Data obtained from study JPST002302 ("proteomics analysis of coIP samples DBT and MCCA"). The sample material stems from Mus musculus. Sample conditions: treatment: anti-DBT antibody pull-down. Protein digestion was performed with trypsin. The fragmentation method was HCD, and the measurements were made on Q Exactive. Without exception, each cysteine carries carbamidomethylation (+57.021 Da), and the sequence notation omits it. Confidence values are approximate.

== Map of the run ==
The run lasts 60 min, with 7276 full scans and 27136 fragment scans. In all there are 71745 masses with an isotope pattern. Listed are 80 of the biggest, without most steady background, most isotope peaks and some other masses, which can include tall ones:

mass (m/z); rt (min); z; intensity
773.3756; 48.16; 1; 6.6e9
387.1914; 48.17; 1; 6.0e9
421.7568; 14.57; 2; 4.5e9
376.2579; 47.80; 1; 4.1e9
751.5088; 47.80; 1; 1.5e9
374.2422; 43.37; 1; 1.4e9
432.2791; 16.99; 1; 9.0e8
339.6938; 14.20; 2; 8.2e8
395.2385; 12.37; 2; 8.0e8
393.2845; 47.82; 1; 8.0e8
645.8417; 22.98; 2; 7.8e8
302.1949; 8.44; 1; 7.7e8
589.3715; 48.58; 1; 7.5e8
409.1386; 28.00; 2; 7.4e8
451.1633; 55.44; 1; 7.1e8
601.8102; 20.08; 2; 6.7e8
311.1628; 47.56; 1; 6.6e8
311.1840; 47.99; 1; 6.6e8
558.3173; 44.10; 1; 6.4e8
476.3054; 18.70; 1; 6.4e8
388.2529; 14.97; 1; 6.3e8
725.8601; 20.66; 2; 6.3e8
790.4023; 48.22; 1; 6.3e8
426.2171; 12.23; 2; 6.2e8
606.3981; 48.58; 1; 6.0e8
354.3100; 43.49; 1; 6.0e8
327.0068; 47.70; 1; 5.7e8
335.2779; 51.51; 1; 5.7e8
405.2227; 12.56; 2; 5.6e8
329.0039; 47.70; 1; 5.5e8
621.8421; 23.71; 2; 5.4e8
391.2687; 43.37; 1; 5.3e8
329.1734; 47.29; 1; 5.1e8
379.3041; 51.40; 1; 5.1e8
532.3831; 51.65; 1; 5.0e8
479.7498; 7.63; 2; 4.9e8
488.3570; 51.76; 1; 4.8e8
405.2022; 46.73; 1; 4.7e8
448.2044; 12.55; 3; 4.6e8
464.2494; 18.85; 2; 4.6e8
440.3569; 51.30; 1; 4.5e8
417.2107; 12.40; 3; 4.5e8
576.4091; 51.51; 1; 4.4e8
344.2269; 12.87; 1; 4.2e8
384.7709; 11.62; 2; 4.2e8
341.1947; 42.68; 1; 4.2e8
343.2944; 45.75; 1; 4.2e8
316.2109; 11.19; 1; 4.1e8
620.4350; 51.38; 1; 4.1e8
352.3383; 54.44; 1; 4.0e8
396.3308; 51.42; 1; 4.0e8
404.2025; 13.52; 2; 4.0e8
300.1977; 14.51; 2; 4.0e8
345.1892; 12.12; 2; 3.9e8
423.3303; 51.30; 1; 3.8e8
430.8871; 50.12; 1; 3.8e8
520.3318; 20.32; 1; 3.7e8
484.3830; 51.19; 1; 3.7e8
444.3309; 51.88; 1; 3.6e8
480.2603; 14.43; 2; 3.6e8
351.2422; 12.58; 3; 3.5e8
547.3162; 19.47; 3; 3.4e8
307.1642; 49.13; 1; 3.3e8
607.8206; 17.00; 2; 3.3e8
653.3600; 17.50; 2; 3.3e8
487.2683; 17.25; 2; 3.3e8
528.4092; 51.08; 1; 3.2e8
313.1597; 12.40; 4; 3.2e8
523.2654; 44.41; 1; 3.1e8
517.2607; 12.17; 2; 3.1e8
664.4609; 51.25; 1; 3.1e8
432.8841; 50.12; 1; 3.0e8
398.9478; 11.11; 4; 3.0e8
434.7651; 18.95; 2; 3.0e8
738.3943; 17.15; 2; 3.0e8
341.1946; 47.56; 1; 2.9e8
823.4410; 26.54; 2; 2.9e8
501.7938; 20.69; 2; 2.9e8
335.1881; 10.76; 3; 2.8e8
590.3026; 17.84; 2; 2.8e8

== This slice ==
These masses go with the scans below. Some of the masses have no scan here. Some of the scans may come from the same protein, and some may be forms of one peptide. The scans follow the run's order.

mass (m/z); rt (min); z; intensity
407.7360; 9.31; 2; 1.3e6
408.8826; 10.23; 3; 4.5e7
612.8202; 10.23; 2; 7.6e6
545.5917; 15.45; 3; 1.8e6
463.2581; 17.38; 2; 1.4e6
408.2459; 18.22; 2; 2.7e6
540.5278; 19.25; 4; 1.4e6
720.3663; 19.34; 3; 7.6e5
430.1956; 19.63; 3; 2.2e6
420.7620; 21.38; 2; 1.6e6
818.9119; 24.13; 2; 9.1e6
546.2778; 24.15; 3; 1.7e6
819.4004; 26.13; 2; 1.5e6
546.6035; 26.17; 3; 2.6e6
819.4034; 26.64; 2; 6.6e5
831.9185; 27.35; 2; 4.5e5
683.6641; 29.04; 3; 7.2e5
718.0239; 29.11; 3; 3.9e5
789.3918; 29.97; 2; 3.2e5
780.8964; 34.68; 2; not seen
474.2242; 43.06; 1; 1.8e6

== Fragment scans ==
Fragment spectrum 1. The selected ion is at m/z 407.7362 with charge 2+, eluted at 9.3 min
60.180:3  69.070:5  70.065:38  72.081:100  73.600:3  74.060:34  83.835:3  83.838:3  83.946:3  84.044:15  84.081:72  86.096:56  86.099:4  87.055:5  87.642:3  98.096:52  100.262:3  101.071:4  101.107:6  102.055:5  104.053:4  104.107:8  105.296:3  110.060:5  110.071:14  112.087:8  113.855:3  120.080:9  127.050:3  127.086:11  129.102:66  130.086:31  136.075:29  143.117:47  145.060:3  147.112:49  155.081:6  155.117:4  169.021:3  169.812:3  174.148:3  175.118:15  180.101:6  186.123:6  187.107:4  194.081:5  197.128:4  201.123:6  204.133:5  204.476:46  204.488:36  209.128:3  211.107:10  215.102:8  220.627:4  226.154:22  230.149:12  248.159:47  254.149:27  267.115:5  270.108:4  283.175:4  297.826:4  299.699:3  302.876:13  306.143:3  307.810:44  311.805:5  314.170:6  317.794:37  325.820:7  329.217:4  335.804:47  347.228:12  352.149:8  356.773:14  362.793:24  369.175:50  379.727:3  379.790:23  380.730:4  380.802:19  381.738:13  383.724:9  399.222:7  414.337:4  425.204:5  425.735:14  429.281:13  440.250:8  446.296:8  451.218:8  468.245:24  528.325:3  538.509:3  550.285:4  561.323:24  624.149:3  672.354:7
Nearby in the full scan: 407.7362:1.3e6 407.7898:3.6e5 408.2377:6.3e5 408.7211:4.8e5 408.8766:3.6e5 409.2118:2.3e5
Putative peptide: (+26)-VQDVVTK (prob. 90%)
Source protein: Heat shock protein 75 kDa, mitochondrial (Trap1, Q9CQN1)
Peak labels: 72.081 (imm. V) | 74.060 (imm. T) | 84.044 (imm. Q-NH3) | 84.081 (imm. K-NH3) | 98.096 (a1) | 101.071 (imm. Q) | 101.107 (imm. K) | 129.102 (y1-H2O) | 130.086 (y1-NH3) | 147.112 (y1) | 226.154 (a2) | 230.149 (y2-H2O) | 248.159 (y2) | 254.149 (b2) | 314.170 (int DVV) | 329.217 (y3-H2O) | 347.228 (y3) | 352.149 (b3-NH3) | 369.175 (b3) | 399.222 (precursor-NH3 2+) | 440.250 (a4) | 446.296 (y4) | 451.218 (b4-NH3) | 468.245 (b4) | 550.285 (b5-NH3) | 561.323 (y5) | 672.354 (y6-NH3)

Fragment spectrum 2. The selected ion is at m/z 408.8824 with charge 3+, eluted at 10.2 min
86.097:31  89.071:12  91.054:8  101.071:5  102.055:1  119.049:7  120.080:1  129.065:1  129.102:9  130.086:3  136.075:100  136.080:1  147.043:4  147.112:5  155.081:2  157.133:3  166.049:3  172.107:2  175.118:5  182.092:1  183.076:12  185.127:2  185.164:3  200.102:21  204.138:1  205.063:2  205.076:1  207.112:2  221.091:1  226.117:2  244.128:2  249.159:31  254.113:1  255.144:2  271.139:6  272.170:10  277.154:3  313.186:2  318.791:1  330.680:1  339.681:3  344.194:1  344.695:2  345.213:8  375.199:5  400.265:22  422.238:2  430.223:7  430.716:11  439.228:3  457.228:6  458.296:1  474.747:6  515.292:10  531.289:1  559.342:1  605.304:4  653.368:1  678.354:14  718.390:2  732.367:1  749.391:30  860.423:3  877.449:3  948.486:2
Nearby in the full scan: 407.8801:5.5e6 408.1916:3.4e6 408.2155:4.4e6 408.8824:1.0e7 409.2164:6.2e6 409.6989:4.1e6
Putative peptide: YIAQAYDKPR (prob. 99%)
Source protein: Heat shock protein 75 kDa, mitochondrial (Trap1, Q9CQN1)
Peak labels: 86.097 (imm. L/I) | 101.071 (imm. Q) | 136.075 (imm. Y) | 157.133 (int IA-CO) | 172.107 (int AQ-CO) | 175.118 (y1) | 185.127 (int IA) | 200.102 (int AQ) | 244.128 (int DK) | 249.159 (a2) | 255.144 (y2-NH3) | 271.139 (int AQA) | 272.170 (y2) | 277.154 (b2) | 313.186 (int IAQ) | 339.681 (y5 2+) | 375.199 (y6 2+) | 400.265 (y3) | 430.223 (y7-H2O 2+) | 430.716 (y7-NH3 2+) | 439.228 (y7 2+) | 474.747 (y8 2+) | 515.292 (y4) | 531.289 (y9 2+) | 678.354 (y5) | 732.367 (y6-NH3) | 749.391 (y6) | 860.423 (y7-NH3) | 877.449 (y7) | 948.486 (y8)

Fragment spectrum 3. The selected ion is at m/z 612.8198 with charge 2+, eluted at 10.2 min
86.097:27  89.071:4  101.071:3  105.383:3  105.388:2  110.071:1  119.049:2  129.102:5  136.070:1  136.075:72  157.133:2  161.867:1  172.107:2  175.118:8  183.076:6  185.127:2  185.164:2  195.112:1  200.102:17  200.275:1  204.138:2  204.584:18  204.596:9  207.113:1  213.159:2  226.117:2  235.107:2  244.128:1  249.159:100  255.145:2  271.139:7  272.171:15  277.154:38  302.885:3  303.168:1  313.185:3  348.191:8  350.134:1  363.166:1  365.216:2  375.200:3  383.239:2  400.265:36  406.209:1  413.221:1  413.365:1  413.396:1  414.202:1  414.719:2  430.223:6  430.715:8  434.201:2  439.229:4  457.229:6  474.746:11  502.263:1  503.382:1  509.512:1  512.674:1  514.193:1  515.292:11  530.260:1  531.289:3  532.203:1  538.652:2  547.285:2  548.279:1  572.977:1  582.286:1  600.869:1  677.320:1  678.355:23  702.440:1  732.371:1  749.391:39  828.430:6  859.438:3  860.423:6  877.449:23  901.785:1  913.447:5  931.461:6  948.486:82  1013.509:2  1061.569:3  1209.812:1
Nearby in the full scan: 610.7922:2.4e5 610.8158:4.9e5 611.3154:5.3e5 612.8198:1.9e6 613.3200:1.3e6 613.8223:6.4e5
The same neutral mass as scan 2, at another charge and at about the same time. Shared peaks include scan 2's y5, y6, y6 2+, y7, y7 2+, y8, y8 2+ and y9 2+.
Putative peptide: YIAQAYDKPR (prob. 99%)
Source protein: Heat shock protein 75 kDa, mitochondrial (Trap1, Q9CQN1)
Peak labels: 86.097 (imm. L/I) | 101.071 (imm. Q) | 136.075 (imm. Y) | 157.133 (int IA-CO) | 172.107 (int AQ-CO) | 175.118 (y1) | 185.127 (int IA) | 200.102 (int AQ) | 207.113 (int AY-CO) | 235.107 (int AY) | 244.128 (int DK) | 249.159 (a2) | 255.145 (y2-NH3) | 271.139 (int AQA) | 272.171 (y2) | 277.154 (b2) | 313.185 (int IAQ) | 348.191 (b3) | 350.134 (int AYD) | 363.166 (int QAY) | 375.200 (y6 2+) | 383.239 (y3-NH3) | 400.265 (y3) | 430.223 (y7-H2O 2+) | 430.715 (y7-NH3 2+) | 434.201 (int AQAY) | 439.229 (y7 2+) | 474.746 (y8 2+) | 515.292 (y4) | 530.260 (b5-NH3) | 531.289 (y9 2+) | 547.285 (b5) | 678.355 (y5) | 732.371 (y6-NH3) | 749.391 (y6) | 859.438 (y7-H2O) | 860.423 (y7-NH3) | 877.449 (y7) | 931.461 (y8-NH3) | 948.486 (y8) | 1061.569 (y9)

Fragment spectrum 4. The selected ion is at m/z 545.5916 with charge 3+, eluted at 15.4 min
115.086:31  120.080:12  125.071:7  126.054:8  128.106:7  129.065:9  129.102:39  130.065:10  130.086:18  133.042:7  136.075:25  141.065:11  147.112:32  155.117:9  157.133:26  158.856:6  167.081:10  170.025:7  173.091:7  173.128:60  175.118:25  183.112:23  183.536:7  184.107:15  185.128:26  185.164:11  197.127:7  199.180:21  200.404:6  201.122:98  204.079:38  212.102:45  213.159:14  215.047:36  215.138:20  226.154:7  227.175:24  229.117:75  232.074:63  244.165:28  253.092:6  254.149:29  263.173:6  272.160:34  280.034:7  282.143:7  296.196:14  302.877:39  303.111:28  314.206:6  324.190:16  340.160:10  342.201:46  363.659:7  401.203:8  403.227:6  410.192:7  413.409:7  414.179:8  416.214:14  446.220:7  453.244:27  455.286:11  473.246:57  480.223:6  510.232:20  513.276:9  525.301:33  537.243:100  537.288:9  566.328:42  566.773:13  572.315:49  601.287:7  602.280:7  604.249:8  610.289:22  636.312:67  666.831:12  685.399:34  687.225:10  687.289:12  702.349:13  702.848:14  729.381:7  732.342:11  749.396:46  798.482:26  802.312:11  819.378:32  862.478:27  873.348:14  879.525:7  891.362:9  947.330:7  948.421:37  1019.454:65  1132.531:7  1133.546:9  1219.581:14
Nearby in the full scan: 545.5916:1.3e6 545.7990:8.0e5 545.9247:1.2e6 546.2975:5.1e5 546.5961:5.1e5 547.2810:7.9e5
Putative peptide: ACALSIAESCRPGDK (prob. 99%)
Source protein: Succinate dehydrogenase [ubiquinone] flavoprotein subunit, mitochondrial (Sdha, Q8K2B3)
Peak labels: 129.102 (y1-H2O) | 130.086 (y1-NH3) | 133.042 (imm. C(cam)) | 147.112 (y1) | 204.079 (a2) | 232.074 (b2) | 254.149 (int ALS-H2O) | 272.160 (int ALS) | 296.196 (int LSI-H2O) | 303.111 (b3) | 314.206 (int LSI) | 401.203 (int SIAE) | 410.192 (y7 2+) | 416.214 (y4) | 510.232 (y9 2+) | 566.773 (y10 2+) | 572.315 (y5) | 666.831 (y12 2+) | 702.349 (y13 2+) | 702.848 (y13 2+ 13C) | 732.342 (y6) | 819.378 (y7) | 948.421 (y8) | 1019.454 (y9) | 1132.531 (y10) | 1219.581 (y11)

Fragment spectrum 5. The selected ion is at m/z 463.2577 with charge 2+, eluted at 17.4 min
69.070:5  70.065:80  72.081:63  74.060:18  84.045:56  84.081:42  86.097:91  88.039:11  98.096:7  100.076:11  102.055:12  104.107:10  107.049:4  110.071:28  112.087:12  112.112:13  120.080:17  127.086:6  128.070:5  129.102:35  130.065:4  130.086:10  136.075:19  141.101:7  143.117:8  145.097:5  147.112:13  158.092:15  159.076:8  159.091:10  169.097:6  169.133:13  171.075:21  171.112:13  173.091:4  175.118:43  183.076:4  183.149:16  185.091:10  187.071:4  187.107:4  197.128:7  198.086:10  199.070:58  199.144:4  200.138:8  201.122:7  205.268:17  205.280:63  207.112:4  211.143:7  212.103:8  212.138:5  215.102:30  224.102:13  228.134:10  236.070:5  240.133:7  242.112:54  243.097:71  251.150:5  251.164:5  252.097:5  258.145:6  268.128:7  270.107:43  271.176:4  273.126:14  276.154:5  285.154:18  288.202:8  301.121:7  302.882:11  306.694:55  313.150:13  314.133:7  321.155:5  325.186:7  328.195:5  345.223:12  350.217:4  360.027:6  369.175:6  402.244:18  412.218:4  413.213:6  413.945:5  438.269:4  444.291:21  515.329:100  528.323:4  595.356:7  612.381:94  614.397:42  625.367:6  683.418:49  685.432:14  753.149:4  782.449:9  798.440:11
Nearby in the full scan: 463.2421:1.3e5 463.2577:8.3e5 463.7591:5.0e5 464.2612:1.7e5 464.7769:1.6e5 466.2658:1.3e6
Putative peptide: (+26)-TDAPLNIR (prob. 85%)
Source protein: Heat shock protein 75 kDa, mitochondrial (Trap1, Q9CQN1)
Peak labels: 70.065 (imm. P) | 74.060 (imm. T) | 86.097 (imm. L/I) | 88.039 (imm. D) | 100.076 (a1) | 112.087 (imm. R-NH3) | 128.070 (b1) | 158.092 (y1-NH3) | 175.118 (y1) | 215.102 (a2) | 243.097 (b2) | 271.176 (y2-NH3) | 288.202 (y2) | 306.694 (y5 2+) | 314.133 (b3) | 325.186 (int PLN) | 402.244 (y3) | 438.269 (int PLNI) | 515.329 (y4) | 595.356 (y5-NH3) | 612.381 (y5) | 683.418 (y6) | 798.440 (y7)

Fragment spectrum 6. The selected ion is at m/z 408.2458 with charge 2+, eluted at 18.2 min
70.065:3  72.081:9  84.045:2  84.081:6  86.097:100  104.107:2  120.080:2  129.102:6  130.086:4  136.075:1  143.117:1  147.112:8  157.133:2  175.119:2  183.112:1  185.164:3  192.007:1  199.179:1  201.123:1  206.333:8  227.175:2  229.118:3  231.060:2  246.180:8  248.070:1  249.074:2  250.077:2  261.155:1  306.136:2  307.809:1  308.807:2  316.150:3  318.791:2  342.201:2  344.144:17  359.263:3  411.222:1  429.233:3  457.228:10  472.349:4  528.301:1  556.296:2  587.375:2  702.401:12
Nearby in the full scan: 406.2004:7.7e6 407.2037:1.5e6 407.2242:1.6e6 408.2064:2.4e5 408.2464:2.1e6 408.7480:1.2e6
Putative peptide: LN(deam)DLLVK (prob. 99%)
Source protein: Heat shock protein 75 kDa, mitochondrial (Trap1, Q9CQN1) (or a close relative)
Peak labels: 72.081 (imm. V) | 84.081 (imm. K-NH3) | 86.097 (imm. L/I) | 129.102 (y1-H2O) | 130.086 (y1-NH3) | 147.112 (y1) | 199.179 (int LL-CO) | 201.123 (a2) | 227.175 (int LL) | 229.118 (b2) | 231.060 (int N(deam)D) | 246.180 (y2) | 316.150 (a3) | 342.201 (int DLL) | 344.144 (b3) | 359.263 (y3) | 429.233 (a4) | 457.228 (b4) | 472.349 (y4) | 587.375 (y5) | 702.401 (y6)

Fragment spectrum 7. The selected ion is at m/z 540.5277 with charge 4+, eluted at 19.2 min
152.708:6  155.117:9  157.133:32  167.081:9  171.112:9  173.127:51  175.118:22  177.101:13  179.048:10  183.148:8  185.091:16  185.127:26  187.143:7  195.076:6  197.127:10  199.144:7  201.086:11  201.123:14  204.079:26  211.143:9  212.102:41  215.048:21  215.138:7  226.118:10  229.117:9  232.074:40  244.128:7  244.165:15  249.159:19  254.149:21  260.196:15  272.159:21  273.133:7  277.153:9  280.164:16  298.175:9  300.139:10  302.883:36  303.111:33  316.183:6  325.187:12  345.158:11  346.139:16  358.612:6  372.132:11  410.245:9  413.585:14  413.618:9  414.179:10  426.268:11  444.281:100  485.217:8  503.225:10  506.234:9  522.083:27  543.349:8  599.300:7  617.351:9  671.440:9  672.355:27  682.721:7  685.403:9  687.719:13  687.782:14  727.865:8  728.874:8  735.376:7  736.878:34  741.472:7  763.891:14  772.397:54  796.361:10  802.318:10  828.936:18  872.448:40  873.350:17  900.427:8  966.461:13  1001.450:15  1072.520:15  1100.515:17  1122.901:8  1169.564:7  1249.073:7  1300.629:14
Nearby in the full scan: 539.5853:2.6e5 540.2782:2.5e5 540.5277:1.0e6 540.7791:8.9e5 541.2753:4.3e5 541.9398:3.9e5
Relative to scan 4, this peptide measures about 524.33 Da heavier. Recurring here: scan 4's b2 and b3. Shifted by that mass, divided by the ion's charge: scan 4's y1 to 671.440 (y6 here), y7 2+ to 672.355 (y12 2+ here), y9 2+ to 772.397 (y14 2+ here), y10 2+ to 828.936 (y15 2+ here).
Putative peptide: ACALSIAESCRPGDKVPSIK (prob. 99%)
Source protein: Succinate dehydrogenase [ubiquinone] flavoprotein subunit, mitochondrial (Sdha, Q8K2B3)
Peak labels: 204.079 (a2) | 232.074 (b2) | 254.149 (int ALS-H2O) | 260.196 (y2) | 272.159 (int ALS) | 280.164 (int PSI-H2O) | 298.175 (int PSI) | 303.111 (b3) | 345.158 (int CAL) | 426.268 (y4-H2O) | 444.281 (y4) | 485.217 (b5-H2O) | 503.225 (b5) | 543.349 (y5) | 671.440 (y6) | 672.355 (y12 2+) | 727.865 (y13-H2O 2+) | 736.878 (y13 2+) | 763.891 (y14-NH3 2+) | 772.397 (y14 2+) | 828.936 (y15 2+) | 872.448 (y16 2+)

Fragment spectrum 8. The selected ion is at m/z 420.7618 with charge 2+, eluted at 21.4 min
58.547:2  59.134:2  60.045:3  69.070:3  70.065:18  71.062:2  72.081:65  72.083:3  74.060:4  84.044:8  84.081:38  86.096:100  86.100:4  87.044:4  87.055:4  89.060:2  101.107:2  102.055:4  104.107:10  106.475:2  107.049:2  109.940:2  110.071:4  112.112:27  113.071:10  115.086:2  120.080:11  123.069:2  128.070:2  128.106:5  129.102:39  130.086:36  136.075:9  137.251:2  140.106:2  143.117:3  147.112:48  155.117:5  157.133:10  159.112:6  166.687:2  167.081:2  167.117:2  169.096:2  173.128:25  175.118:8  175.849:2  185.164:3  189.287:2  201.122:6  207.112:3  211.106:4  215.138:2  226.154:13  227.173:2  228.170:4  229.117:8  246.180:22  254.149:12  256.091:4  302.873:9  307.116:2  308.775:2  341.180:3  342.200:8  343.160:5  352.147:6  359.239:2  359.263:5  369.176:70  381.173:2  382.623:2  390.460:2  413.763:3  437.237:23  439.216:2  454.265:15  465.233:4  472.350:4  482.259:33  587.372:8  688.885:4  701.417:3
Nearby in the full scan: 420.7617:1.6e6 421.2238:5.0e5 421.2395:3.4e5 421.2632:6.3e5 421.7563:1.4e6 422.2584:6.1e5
Against scan 6, this peptide measures about 25.03 Da heavier. Recurring here: scan 6's y1, y2, y3, y4 and y5. Shifted by that mass: that scan's b2 to 254.149, b3 to 369.176, b4 to 482.259.
Putative peptide: (+26)-LNDLLVK (prob. 90%)
Source protein: Heat shock protein 75 kDa, mitochondrial (Trap1, Q9CQN1) (or a close relative)
Peak labels: 72.081 (imm. V) | 84.081 (imm. K-NH3) | 86.096 (imm. L/I) | 87.055 (imm. N) | 101.107 (imm. K) | 112.112 (a1) | 129.102 (y1-H2O) | 130.086 (y1-NH3) | 140.106 (b1) | 147.112 (y1) | 201.122 (int DL-CO) | 226.154 (a2) | 227.173 (int LL) | 228.170 (y2-H2O) | 229.117 (int DL) | 246.180 (y2) | 254.149 (b2) | 341.180 (a3) | 342.200 (int DLL) | 343.160 (int NDL) | 352.147 (b3-NH3) | 359.263 (y3) | 369.176 (b3) | 454.265 (a4) | 465.233 (b4-NH3) | 472.350 (y4) | 482.259 (b4) | 587.372 (y5) | 701.417 (y6)

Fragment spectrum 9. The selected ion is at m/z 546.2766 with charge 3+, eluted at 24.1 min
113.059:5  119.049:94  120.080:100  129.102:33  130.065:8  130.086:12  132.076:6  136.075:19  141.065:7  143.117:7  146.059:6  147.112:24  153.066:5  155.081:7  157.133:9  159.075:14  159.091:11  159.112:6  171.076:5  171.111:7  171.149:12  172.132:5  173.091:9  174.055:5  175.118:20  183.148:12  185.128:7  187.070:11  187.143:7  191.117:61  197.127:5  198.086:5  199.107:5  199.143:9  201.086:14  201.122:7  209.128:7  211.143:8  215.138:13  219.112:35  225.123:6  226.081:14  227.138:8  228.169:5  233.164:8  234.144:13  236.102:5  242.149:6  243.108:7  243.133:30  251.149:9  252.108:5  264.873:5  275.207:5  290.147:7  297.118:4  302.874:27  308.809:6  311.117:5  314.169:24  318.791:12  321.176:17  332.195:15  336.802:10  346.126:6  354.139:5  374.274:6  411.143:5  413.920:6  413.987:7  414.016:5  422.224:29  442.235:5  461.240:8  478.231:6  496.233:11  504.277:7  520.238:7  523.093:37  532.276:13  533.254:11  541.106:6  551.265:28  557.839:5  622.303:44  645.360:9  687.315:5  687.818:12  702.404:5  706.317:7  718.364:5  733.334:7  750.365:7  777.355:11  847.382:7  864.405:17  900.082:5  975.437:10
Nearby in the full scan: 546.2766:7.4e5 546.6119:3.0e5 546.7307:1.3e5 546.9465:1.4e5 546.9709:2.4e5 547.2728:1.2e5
Putative peptide: AFLEALQNQAETSSK (prob. 99%)
Source protein: Heat shock protein 75 kDa, mitochondrial (Trap1, Q9CQN1)
Peak labels: 120.080 (imm. F) | 129.102 (y1-H2O) | 130.086 (y1-NH3) | 147.112 (y1) | 191.117 (a2) | 219.112 (b2) | 234.144 (y2) | 314.169 (int LEA) | 321.176 (y3) | 332.195 (b3) | 422.224 (y4) | 461.240 (b4) | 504.277 (a5) | 532.276 (b5) | 533.254 (y5-H2O) | 551.265 (y5) | 622.303 (y6) | 645.360 (b6) | 733.334 (y7-NH3) | 750.365 (y7) | 847.382 (y8-NH3) | 864.405 (y8) | 975.437 (y9-NH3)

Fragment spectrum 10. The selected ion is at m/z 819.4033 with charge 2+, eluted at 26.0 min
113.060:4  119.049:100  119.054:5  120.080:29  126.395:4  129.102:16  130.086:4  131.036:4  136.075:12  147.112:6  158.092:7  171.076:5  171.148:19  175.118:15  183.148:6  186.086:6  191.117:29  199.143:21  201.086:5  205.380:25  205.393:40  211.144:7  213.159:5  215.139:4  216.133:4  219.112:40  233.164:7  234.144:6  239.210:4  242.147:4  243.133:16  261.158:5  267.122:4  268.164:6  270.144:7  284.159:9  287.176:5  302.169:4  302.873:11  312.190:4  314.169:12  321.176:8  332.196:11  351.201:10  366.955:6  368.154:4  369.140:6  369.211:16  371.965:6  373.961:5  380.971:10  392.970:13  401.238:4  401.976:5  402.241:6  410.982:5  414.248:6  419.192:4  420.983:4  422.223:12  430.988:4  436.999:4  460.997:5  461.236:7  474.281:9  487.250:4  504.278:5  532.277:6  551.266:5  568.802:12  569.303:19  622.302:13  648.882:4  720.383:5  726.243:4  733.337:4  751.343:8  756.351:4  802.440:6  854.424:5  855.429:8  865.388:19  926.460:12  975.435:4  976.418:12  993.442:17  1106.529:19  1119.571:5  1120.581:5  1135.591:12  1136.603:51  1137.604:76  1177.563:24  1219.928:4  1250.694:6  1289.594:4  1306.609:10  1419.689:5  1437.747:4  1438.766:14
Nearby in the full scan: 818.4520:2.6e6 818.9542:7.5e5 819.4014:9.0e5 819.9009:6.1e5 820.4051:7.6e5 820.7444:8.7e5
Against scan 9, the neutral mass is about 0.98 Da heavier. Recurring here: scan 9's b4, b5, y1, y2, y3, y4, y5 and y6. Moved by the same mass: that scan's y7 to 751.343, y8 to 865.388.
Putative peptide: AFLEALQNQ(deam)AETSSK (prob. 90%); or AFLEALQN(deam)QAETSSK (prob. 5%)
Source protein: Heat shock protein 75 kDa, mitochondrial (Trap1, Q9CQN1)
Peak labels, taking the likeliest candidate: 120.080 (imm. F) | 129.102 (y1-H2O) | 130.086 (y1-NH3) | 147.112 (y1) | 191.117 (a2) | 216.133 (y2-H2O) | 219.112 (b2) | 234.144 (y2) | 314.169 (int LEA) | 321.176 (y3) | 332.196 (b3) | 422.223 (y4) | 461.236 (b4) | 504.278 (a5) | 532.277 (b5) | 551.266 (y5) | 622.302 (y6) | 733.337 (y7-H2O) | 751.343 (y7) | 865.388 (y8) | 975.435 (y9-H2O) | 976.418 (y9-NH3) | 993.442 (y9) | 1106.529 (y10) | 1177.563 (y11) | 1306.609 (y12) | 1419.689 (y13)

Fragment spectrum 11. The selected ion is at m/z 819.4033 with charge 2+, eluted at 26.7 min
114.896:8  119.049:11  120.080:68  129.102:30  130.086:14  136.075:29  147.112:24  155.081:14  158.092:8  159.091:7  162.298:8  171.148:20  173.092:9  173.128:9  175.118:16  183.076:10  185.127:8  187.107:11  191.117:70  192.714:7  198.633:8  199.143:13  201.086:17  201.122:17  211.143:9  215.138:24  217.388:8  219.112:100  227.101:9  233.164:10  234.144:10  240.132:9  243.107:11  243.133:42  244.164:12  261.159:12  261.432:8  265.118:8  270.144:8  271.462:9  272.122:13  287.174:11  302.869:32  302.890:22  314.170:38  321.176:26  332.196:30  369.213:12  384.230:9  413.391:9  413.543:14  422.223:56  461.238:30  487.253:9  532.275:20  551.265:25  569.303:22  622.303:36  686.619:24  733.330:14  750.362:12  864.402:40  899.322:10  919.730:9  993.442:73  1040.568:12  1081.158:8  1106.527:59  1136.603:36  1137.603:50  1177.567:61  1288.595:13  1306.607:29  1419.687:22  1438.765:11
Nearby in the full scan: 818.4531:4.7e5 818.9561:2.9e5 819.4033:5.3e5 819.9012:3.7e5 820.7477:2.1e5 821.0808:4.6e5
The same precursor as scan 10. A modification may sit on another residue here, which would move the fragments between the two sites. The peaks in common include scan 10's y4, y5, y6, y9, y10, y11, y12 and y13.
Putative peptide: AFLEALQ(deam)NQAETSSK (prob. 99%)
Source protein: Heat shock protein 75 kDa, mitochondrial (Trap1, Q9CQN1)
Peak labels: 120.080 (imm. F) | 129.102 (y1-H2O) | 130.086 (y1-NH3) | 147.112 (y1) | 173.092 (int EA-CO) | 183.076 (int EA-H2O) | 185.127 (int AL) | 191.117 (a2) | 201.086 (int EA) | 215.138 (int LE-CO) | 219.112 (b2) | 233.164 (int FL-CO) | 234.144 (y2) | 243.107 (int NQ) | 243.133 (int LE) | 261.159 (int FL) | 314.170 (int LEA) | 321.176 (y3) | 332.196 (b3) | 422.223 (y4) | 461.238 (b4) | 532.275 (b5) | 551.265 (y5) | 622.303 (y6) | 733.330 (y7-NH3) | 750.362 (y7) | 864.402 (y8) | 993.442 (y9) | 1106.527 (y10) | 1177.567 (y11) | 1288.595 (y12-H2O) | 1306.607 (y12) | 1419.687 (y13)

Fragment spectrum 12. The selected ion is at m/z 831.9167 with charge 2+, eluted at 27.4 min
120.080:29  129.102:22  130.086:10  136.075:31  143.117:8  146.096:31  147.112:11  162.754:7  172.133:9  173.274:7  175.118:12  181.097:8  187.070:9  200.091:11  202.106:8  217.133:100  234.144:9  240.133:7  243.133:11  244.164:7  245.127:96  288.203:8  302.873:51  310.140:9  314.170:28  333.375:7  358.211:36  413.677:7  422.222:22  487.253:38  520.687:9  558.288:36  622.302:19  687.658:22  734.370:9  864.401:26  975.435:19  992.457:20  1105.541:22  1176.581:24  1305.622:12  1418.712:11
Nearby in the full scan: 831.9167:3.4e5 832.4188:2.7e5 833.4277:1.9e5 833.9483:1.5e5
Against scan 9, the neutral mass is about 26.01 Da heavier. The peaks in common include that scan's y1, y2, y4, y6 and y8. Shifted by that mass: that scan's b2 to 245.127, b3 to 358.211, b4 to 487.253, b5 to 558.288.
Putative peptide: (+26)-AFLEALQNQAETSSK (prob. 90%)
Source protein: Heat shock protein 75 kDa, mitochondrial (Trap1, Q9CQN1)
Peak labels: 120.080 (imm. F) | 129.102 (y1-H2O) | 130.086 (y1-NH3) | 147.112 (y1) | 217.133 (a2) | 234.144 (y2) | 243.133 (int LE) | 245.127 (b2) | 314.170 (int LEA) | 358.211 (b3) | 422.222 (y4) | 487.253 (b4) | 558.288 (b5) | 622.302 (y6) | 864.401 (y8) | 975.435 (y9-NH3) | 992.457 (y9) | 1105.541 (y10) | 1176.581 (y11) | 1305.622 (y12) | 1418.712 (y13)

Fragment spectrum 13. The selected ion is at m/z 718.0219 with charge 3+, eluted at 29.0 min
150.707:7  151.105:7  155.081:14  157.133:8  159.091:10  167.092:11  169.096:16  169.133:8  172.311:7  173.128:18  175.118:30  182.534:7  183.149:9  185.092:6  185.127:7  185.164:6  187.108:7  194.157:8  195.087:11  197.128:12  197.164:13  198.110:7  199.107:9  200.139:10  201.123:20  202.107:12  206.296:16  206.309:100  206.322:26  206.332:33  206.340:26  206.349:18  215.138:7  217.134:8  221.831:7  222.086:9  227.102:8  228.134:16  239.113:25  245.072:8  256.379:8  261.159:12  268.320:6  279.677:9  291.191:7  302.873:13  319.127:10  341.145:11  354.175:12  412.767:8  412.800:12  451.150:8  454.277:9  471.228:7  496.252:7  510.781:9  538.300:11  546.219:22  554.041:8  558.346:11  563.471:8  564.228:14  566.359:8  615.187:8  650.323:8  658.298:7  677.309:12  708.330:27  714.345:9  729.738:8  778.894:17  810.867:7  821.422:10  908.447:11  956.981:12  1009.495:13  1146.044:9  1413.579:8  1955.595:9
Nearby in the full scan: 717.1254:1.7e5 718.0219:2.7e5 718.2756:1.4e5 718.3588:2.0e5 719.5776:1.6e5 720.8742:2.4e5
Putative peptide: (+26)-YESSALPAGQLTSLPDYASR (prob. 40%)
Source protein: Heat shock protein 75 kDa, mitochondrial (Trap1, Q9CQN1), if the peptide is right
Peak labels: 175.118 (y1) | 319.127 (b2) | 496.252 (y4) | 546.219 (b5-H2O) | 564.228 (b5) | 677.309 (b6) | 708.330 (y6) | 821.422 (y7) | 908.447 (y8) | 1009.495 (y9)

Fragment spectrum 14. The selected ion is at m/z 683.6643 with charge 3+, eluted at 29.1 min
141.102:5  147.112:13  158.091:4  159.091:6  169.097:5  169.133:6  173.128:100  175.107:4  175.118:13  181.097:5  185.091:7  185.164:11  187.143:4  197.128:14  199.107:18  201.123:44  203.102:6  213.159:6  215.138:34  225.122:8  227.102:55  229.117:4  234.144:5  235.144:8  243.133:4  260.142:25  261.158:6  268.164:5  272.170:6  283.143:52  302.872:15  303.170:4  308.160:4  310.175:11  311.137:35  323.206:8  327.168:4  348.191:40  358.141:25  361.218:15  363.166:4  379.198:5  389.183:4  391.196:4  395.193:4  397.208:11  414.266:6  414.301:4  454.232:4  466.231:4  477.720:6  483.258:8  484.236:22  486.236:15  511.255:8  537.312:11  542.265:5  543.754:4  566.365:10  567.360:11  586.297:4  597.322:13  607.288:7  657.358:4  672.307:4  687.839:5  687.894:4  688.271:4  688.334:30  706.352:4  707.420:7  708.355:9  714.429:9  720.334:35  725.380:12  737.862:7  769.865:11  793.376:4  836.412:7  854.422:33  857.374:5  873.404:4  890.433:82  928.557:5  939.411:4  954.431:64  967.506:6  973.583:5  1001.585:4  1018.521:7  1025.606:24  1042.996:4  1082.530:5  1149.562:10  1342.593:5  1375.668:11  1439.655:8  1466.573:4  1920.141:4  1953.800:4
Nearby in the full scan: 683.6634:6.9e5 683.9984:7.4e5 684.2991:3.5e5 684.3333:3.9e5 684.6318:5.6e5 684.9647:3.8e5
Putative peptide: SIFYVPEMKPSM(ox)FDVSR (prob. 99%)
Source protein: Heat shock protein 75 kDa, mitochondrial (Trap1, Q9CQN1)
Peak labels: 158.091 (y1-NH3) | 173.128 (a2) | 175.118 (y1) | 201.123 (b2) | 348.191 (b3) | 358.141 (int PEM) | 361.218 (y3) | 389.183 (int EMK) | 477.720 (y8 2+) | 483.258 (a4) | 486.236 (int PEMK) | 511.255 (b4) | 607.288 (y10 2+) | 688.334 (y12-CH4SO 2+) | 706.352 (y6-CH4SO) | 720.334 (y12 2+) | 769.865 (y13 2+) | 793.376 (y7-CH4SO) | 836.412 (b7) | 857.374 (y7) | 890.433 (y8-CH4SO) | 954.431 (y8) | 1018.521 (y9-CH4SO) | 1082.530 (y9) | 1149.562 (y10-CH4SO) | 1342.593 (y11) | 1375.668 (y12-CH4SO) | 1439.655 (y12)
Likely also present: VLQPTIFPVVPR (2+, m/z 683.41): 213.159 (b2) | 272.170 (y2) | 567.360 (y5) | 714.429 (y6) | 928.557 (y8) | 1025.606 (y9)

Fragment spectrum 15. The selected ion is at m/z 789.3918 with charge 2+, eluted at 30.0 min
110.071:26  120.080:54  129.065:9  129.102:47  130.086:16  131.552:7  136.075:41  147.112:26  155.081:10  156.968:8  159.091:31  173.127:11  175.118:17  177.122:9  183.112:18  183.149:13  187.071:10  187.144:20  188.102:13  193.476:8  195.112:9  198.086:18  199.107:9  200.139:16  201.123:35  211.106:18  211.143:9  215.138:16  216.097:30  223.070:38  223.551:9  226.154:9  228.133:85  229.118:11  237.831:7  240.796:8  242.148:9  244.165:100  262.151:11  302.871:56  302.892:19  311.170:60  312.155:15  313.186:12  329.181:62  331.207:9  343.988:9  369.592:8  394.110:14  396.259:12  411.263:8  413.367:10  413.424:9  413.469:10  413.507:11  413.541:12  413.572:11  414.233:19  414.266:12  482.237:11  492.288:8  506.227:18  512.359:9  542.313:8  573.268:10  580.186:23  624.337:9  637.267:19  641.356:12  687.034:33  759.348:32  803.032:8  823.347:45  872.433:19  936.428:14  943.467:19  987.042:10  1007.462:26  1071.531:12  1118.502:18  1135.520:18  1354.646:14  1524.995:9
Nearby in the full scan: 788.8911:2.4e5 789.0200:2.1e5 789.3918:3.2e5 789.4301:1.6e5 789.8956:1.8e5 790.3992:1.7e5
Putative peptide: INTLQAIWMM(ox)DPK at M+1 (prob. 90%)
Source protein: Heat shock protein 75 kDa, mitochondrial (Trap1, Q9CQN1)
Peak labels: 129.102 (y1-H2O) | 130.086 (y1-NH3) | 147.112 (y1) | 159.091 (imm. W) | 200.139 (a2) | 211.106 (b2-NH3) | 226.154 (y2-H2O) | 228.133 (b2) | 244.165 (y2) | 311.170 (b3-H2O) | 312.155 (b3-NH3) | 313.186 (int LQA) | 329.181 (b3) | 394.110 (int MM(ox)D) | 414.233 (int TLQA) | 506.227 (y4) | 573.268 (y5-CH4SO) | 580.186 (int WMM(ox)D) | 624.337 (b6-NH3) | 637.267 (y5) | 641.356 (b6) | 759.348 (y6-CH4SO) | 823.347 (y6) | 872.433 (y7-CH4SO) | 936.428 (y7) | 943.467 (y8-CH4SO) | 1007.462 (y8) | 1071.531 (y9-CH4SO) | 1118.502 (y9-NH3) | 1135.520 (y9)

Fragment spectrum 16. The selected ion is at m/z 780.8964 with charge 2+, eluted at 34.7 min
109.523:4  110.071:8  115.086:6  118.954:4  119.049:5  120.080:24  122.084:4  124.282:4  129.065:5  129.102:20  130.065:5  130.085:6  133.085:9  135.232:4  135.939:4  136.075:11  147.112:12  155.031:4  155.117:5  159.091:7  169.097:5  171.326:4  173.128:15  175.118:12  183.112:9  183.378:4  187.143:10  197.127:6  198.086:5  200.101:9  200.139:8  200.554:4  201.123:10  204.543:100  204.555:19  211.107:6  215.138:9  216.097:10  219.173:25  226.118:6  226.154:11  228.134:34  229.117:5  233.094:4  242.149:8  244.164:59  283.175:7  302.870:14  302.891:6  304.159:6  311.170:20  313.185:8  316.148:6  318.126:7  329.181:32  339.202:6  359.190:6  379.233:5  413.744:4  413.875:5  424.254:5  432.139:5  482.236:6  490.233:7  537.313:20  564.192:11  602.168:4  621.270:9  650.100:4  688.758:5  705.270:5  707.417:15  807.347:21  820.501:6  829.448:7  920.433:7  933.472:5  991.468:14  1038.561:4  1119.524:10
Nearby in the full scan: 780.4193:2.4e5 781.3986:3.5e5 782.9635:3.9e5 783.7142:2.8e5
Putative peptide: INTLQAIWMMDPK (prob. 99%)
Source protein: Heat shock protein 75 kDa, mitochondrial (Trap1, Q9CQN1)
Peak labels: 129.102 (y1-H2O) | 130.085 (y1-NH3) | 147.112 (y1) | 159.091 (imm. W) | 200.139 (a2) | 211.107 (b2-NH3) | 226.154 (y2-H2O) | 228.134 (b2) | 244.164 (y2) | 311.170 (b3-H2O) | 313.185 (int LQA) | 329.181 (b3) | 359.190 (y3) | 424.254 (b4-H2O) | 490.233 (y4) | 564.192 (int WMMD) | 621.270 (y5) | 807.347 (y6) | 920.433 (y7) | 991.468 (y8) | 1119.524 (y9)

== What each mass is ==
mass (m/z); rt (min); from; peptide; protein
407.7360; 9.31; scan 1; (+26)-VQDVVTK; Trap1
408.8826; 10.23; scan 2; YIAQAYDKPR; Trap1
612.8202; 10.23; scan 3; YIAQAYDKPR; Trap1
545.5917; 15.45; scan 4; ACALSIAESCRPGDK; Sdha
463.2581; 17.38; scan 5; (+26)-TDAPLNIR; Trap1
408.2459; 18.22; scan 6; LN(deam)DLLVK; Trap1 (or a close relative)
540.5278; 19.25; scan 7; ACALSIAESCRPGDKVPSIK; Sdha
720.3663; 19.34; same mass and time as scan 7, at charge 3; ACALSIAESCRPGDKVPSIK; Sdha
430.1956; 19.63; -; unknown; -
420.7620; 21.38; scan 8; (+26)-LNDLLVK; Trap1 (or a close relative)
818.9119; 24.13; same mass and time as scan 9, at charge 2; AFLEALQNQAETSSK; Trap1
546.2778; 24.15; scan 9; AFLEALQNQAETSSK; Trap1
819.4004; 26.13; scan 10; AFLEALQNQ(deam)AETSSK (site uncertain); Trap1
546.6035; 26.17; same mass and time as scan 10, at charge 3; AFLEALQNQ(deam)AETSSK (site uncertain); Trap1
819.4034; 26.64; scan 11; AFLEALQ(deam)NQAETSSK; Trap1
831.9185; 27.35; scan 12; (+26)-AFLEALQNQAETSSK; Trap1
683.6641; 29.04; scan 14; SIFYVPEMKPSM(ox)FDVSR; Trap1
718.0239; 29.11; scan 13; (+26)-YESSALPAGQLTSLPDYASR (only a guess); Trap1, if the peptide is right
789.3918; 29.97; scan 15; INTLQAIWMM(ox)DPK at M+1; Trap1
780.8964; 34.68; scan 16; INTLQAIWMMDPK; Trap1
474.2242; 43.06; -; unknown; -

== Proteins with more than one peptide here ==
- Scans 1, 2, 3, 5, 6, 8, 9, 10, 11, 12, 14, 15 and 16: 7 peptides of Heat shock protein 75 kDa, mitochondrial (Trap1, Q9CQN1). These scans cover residues 184-198, 272-278, 294-306, 319-328, 335-359 and 695-701 of its 706 residues. 1 of the peptides could also come from a close relative. Scan 13 may belong here too.
- Scans 4 and 7: 2 peptides of Succinate dehydrogenase [ubiquinone] flavoprotein subunit, mitochondrial (Sdha, Q8K2B3). These scans cover residues 466-485 of its 664 residues.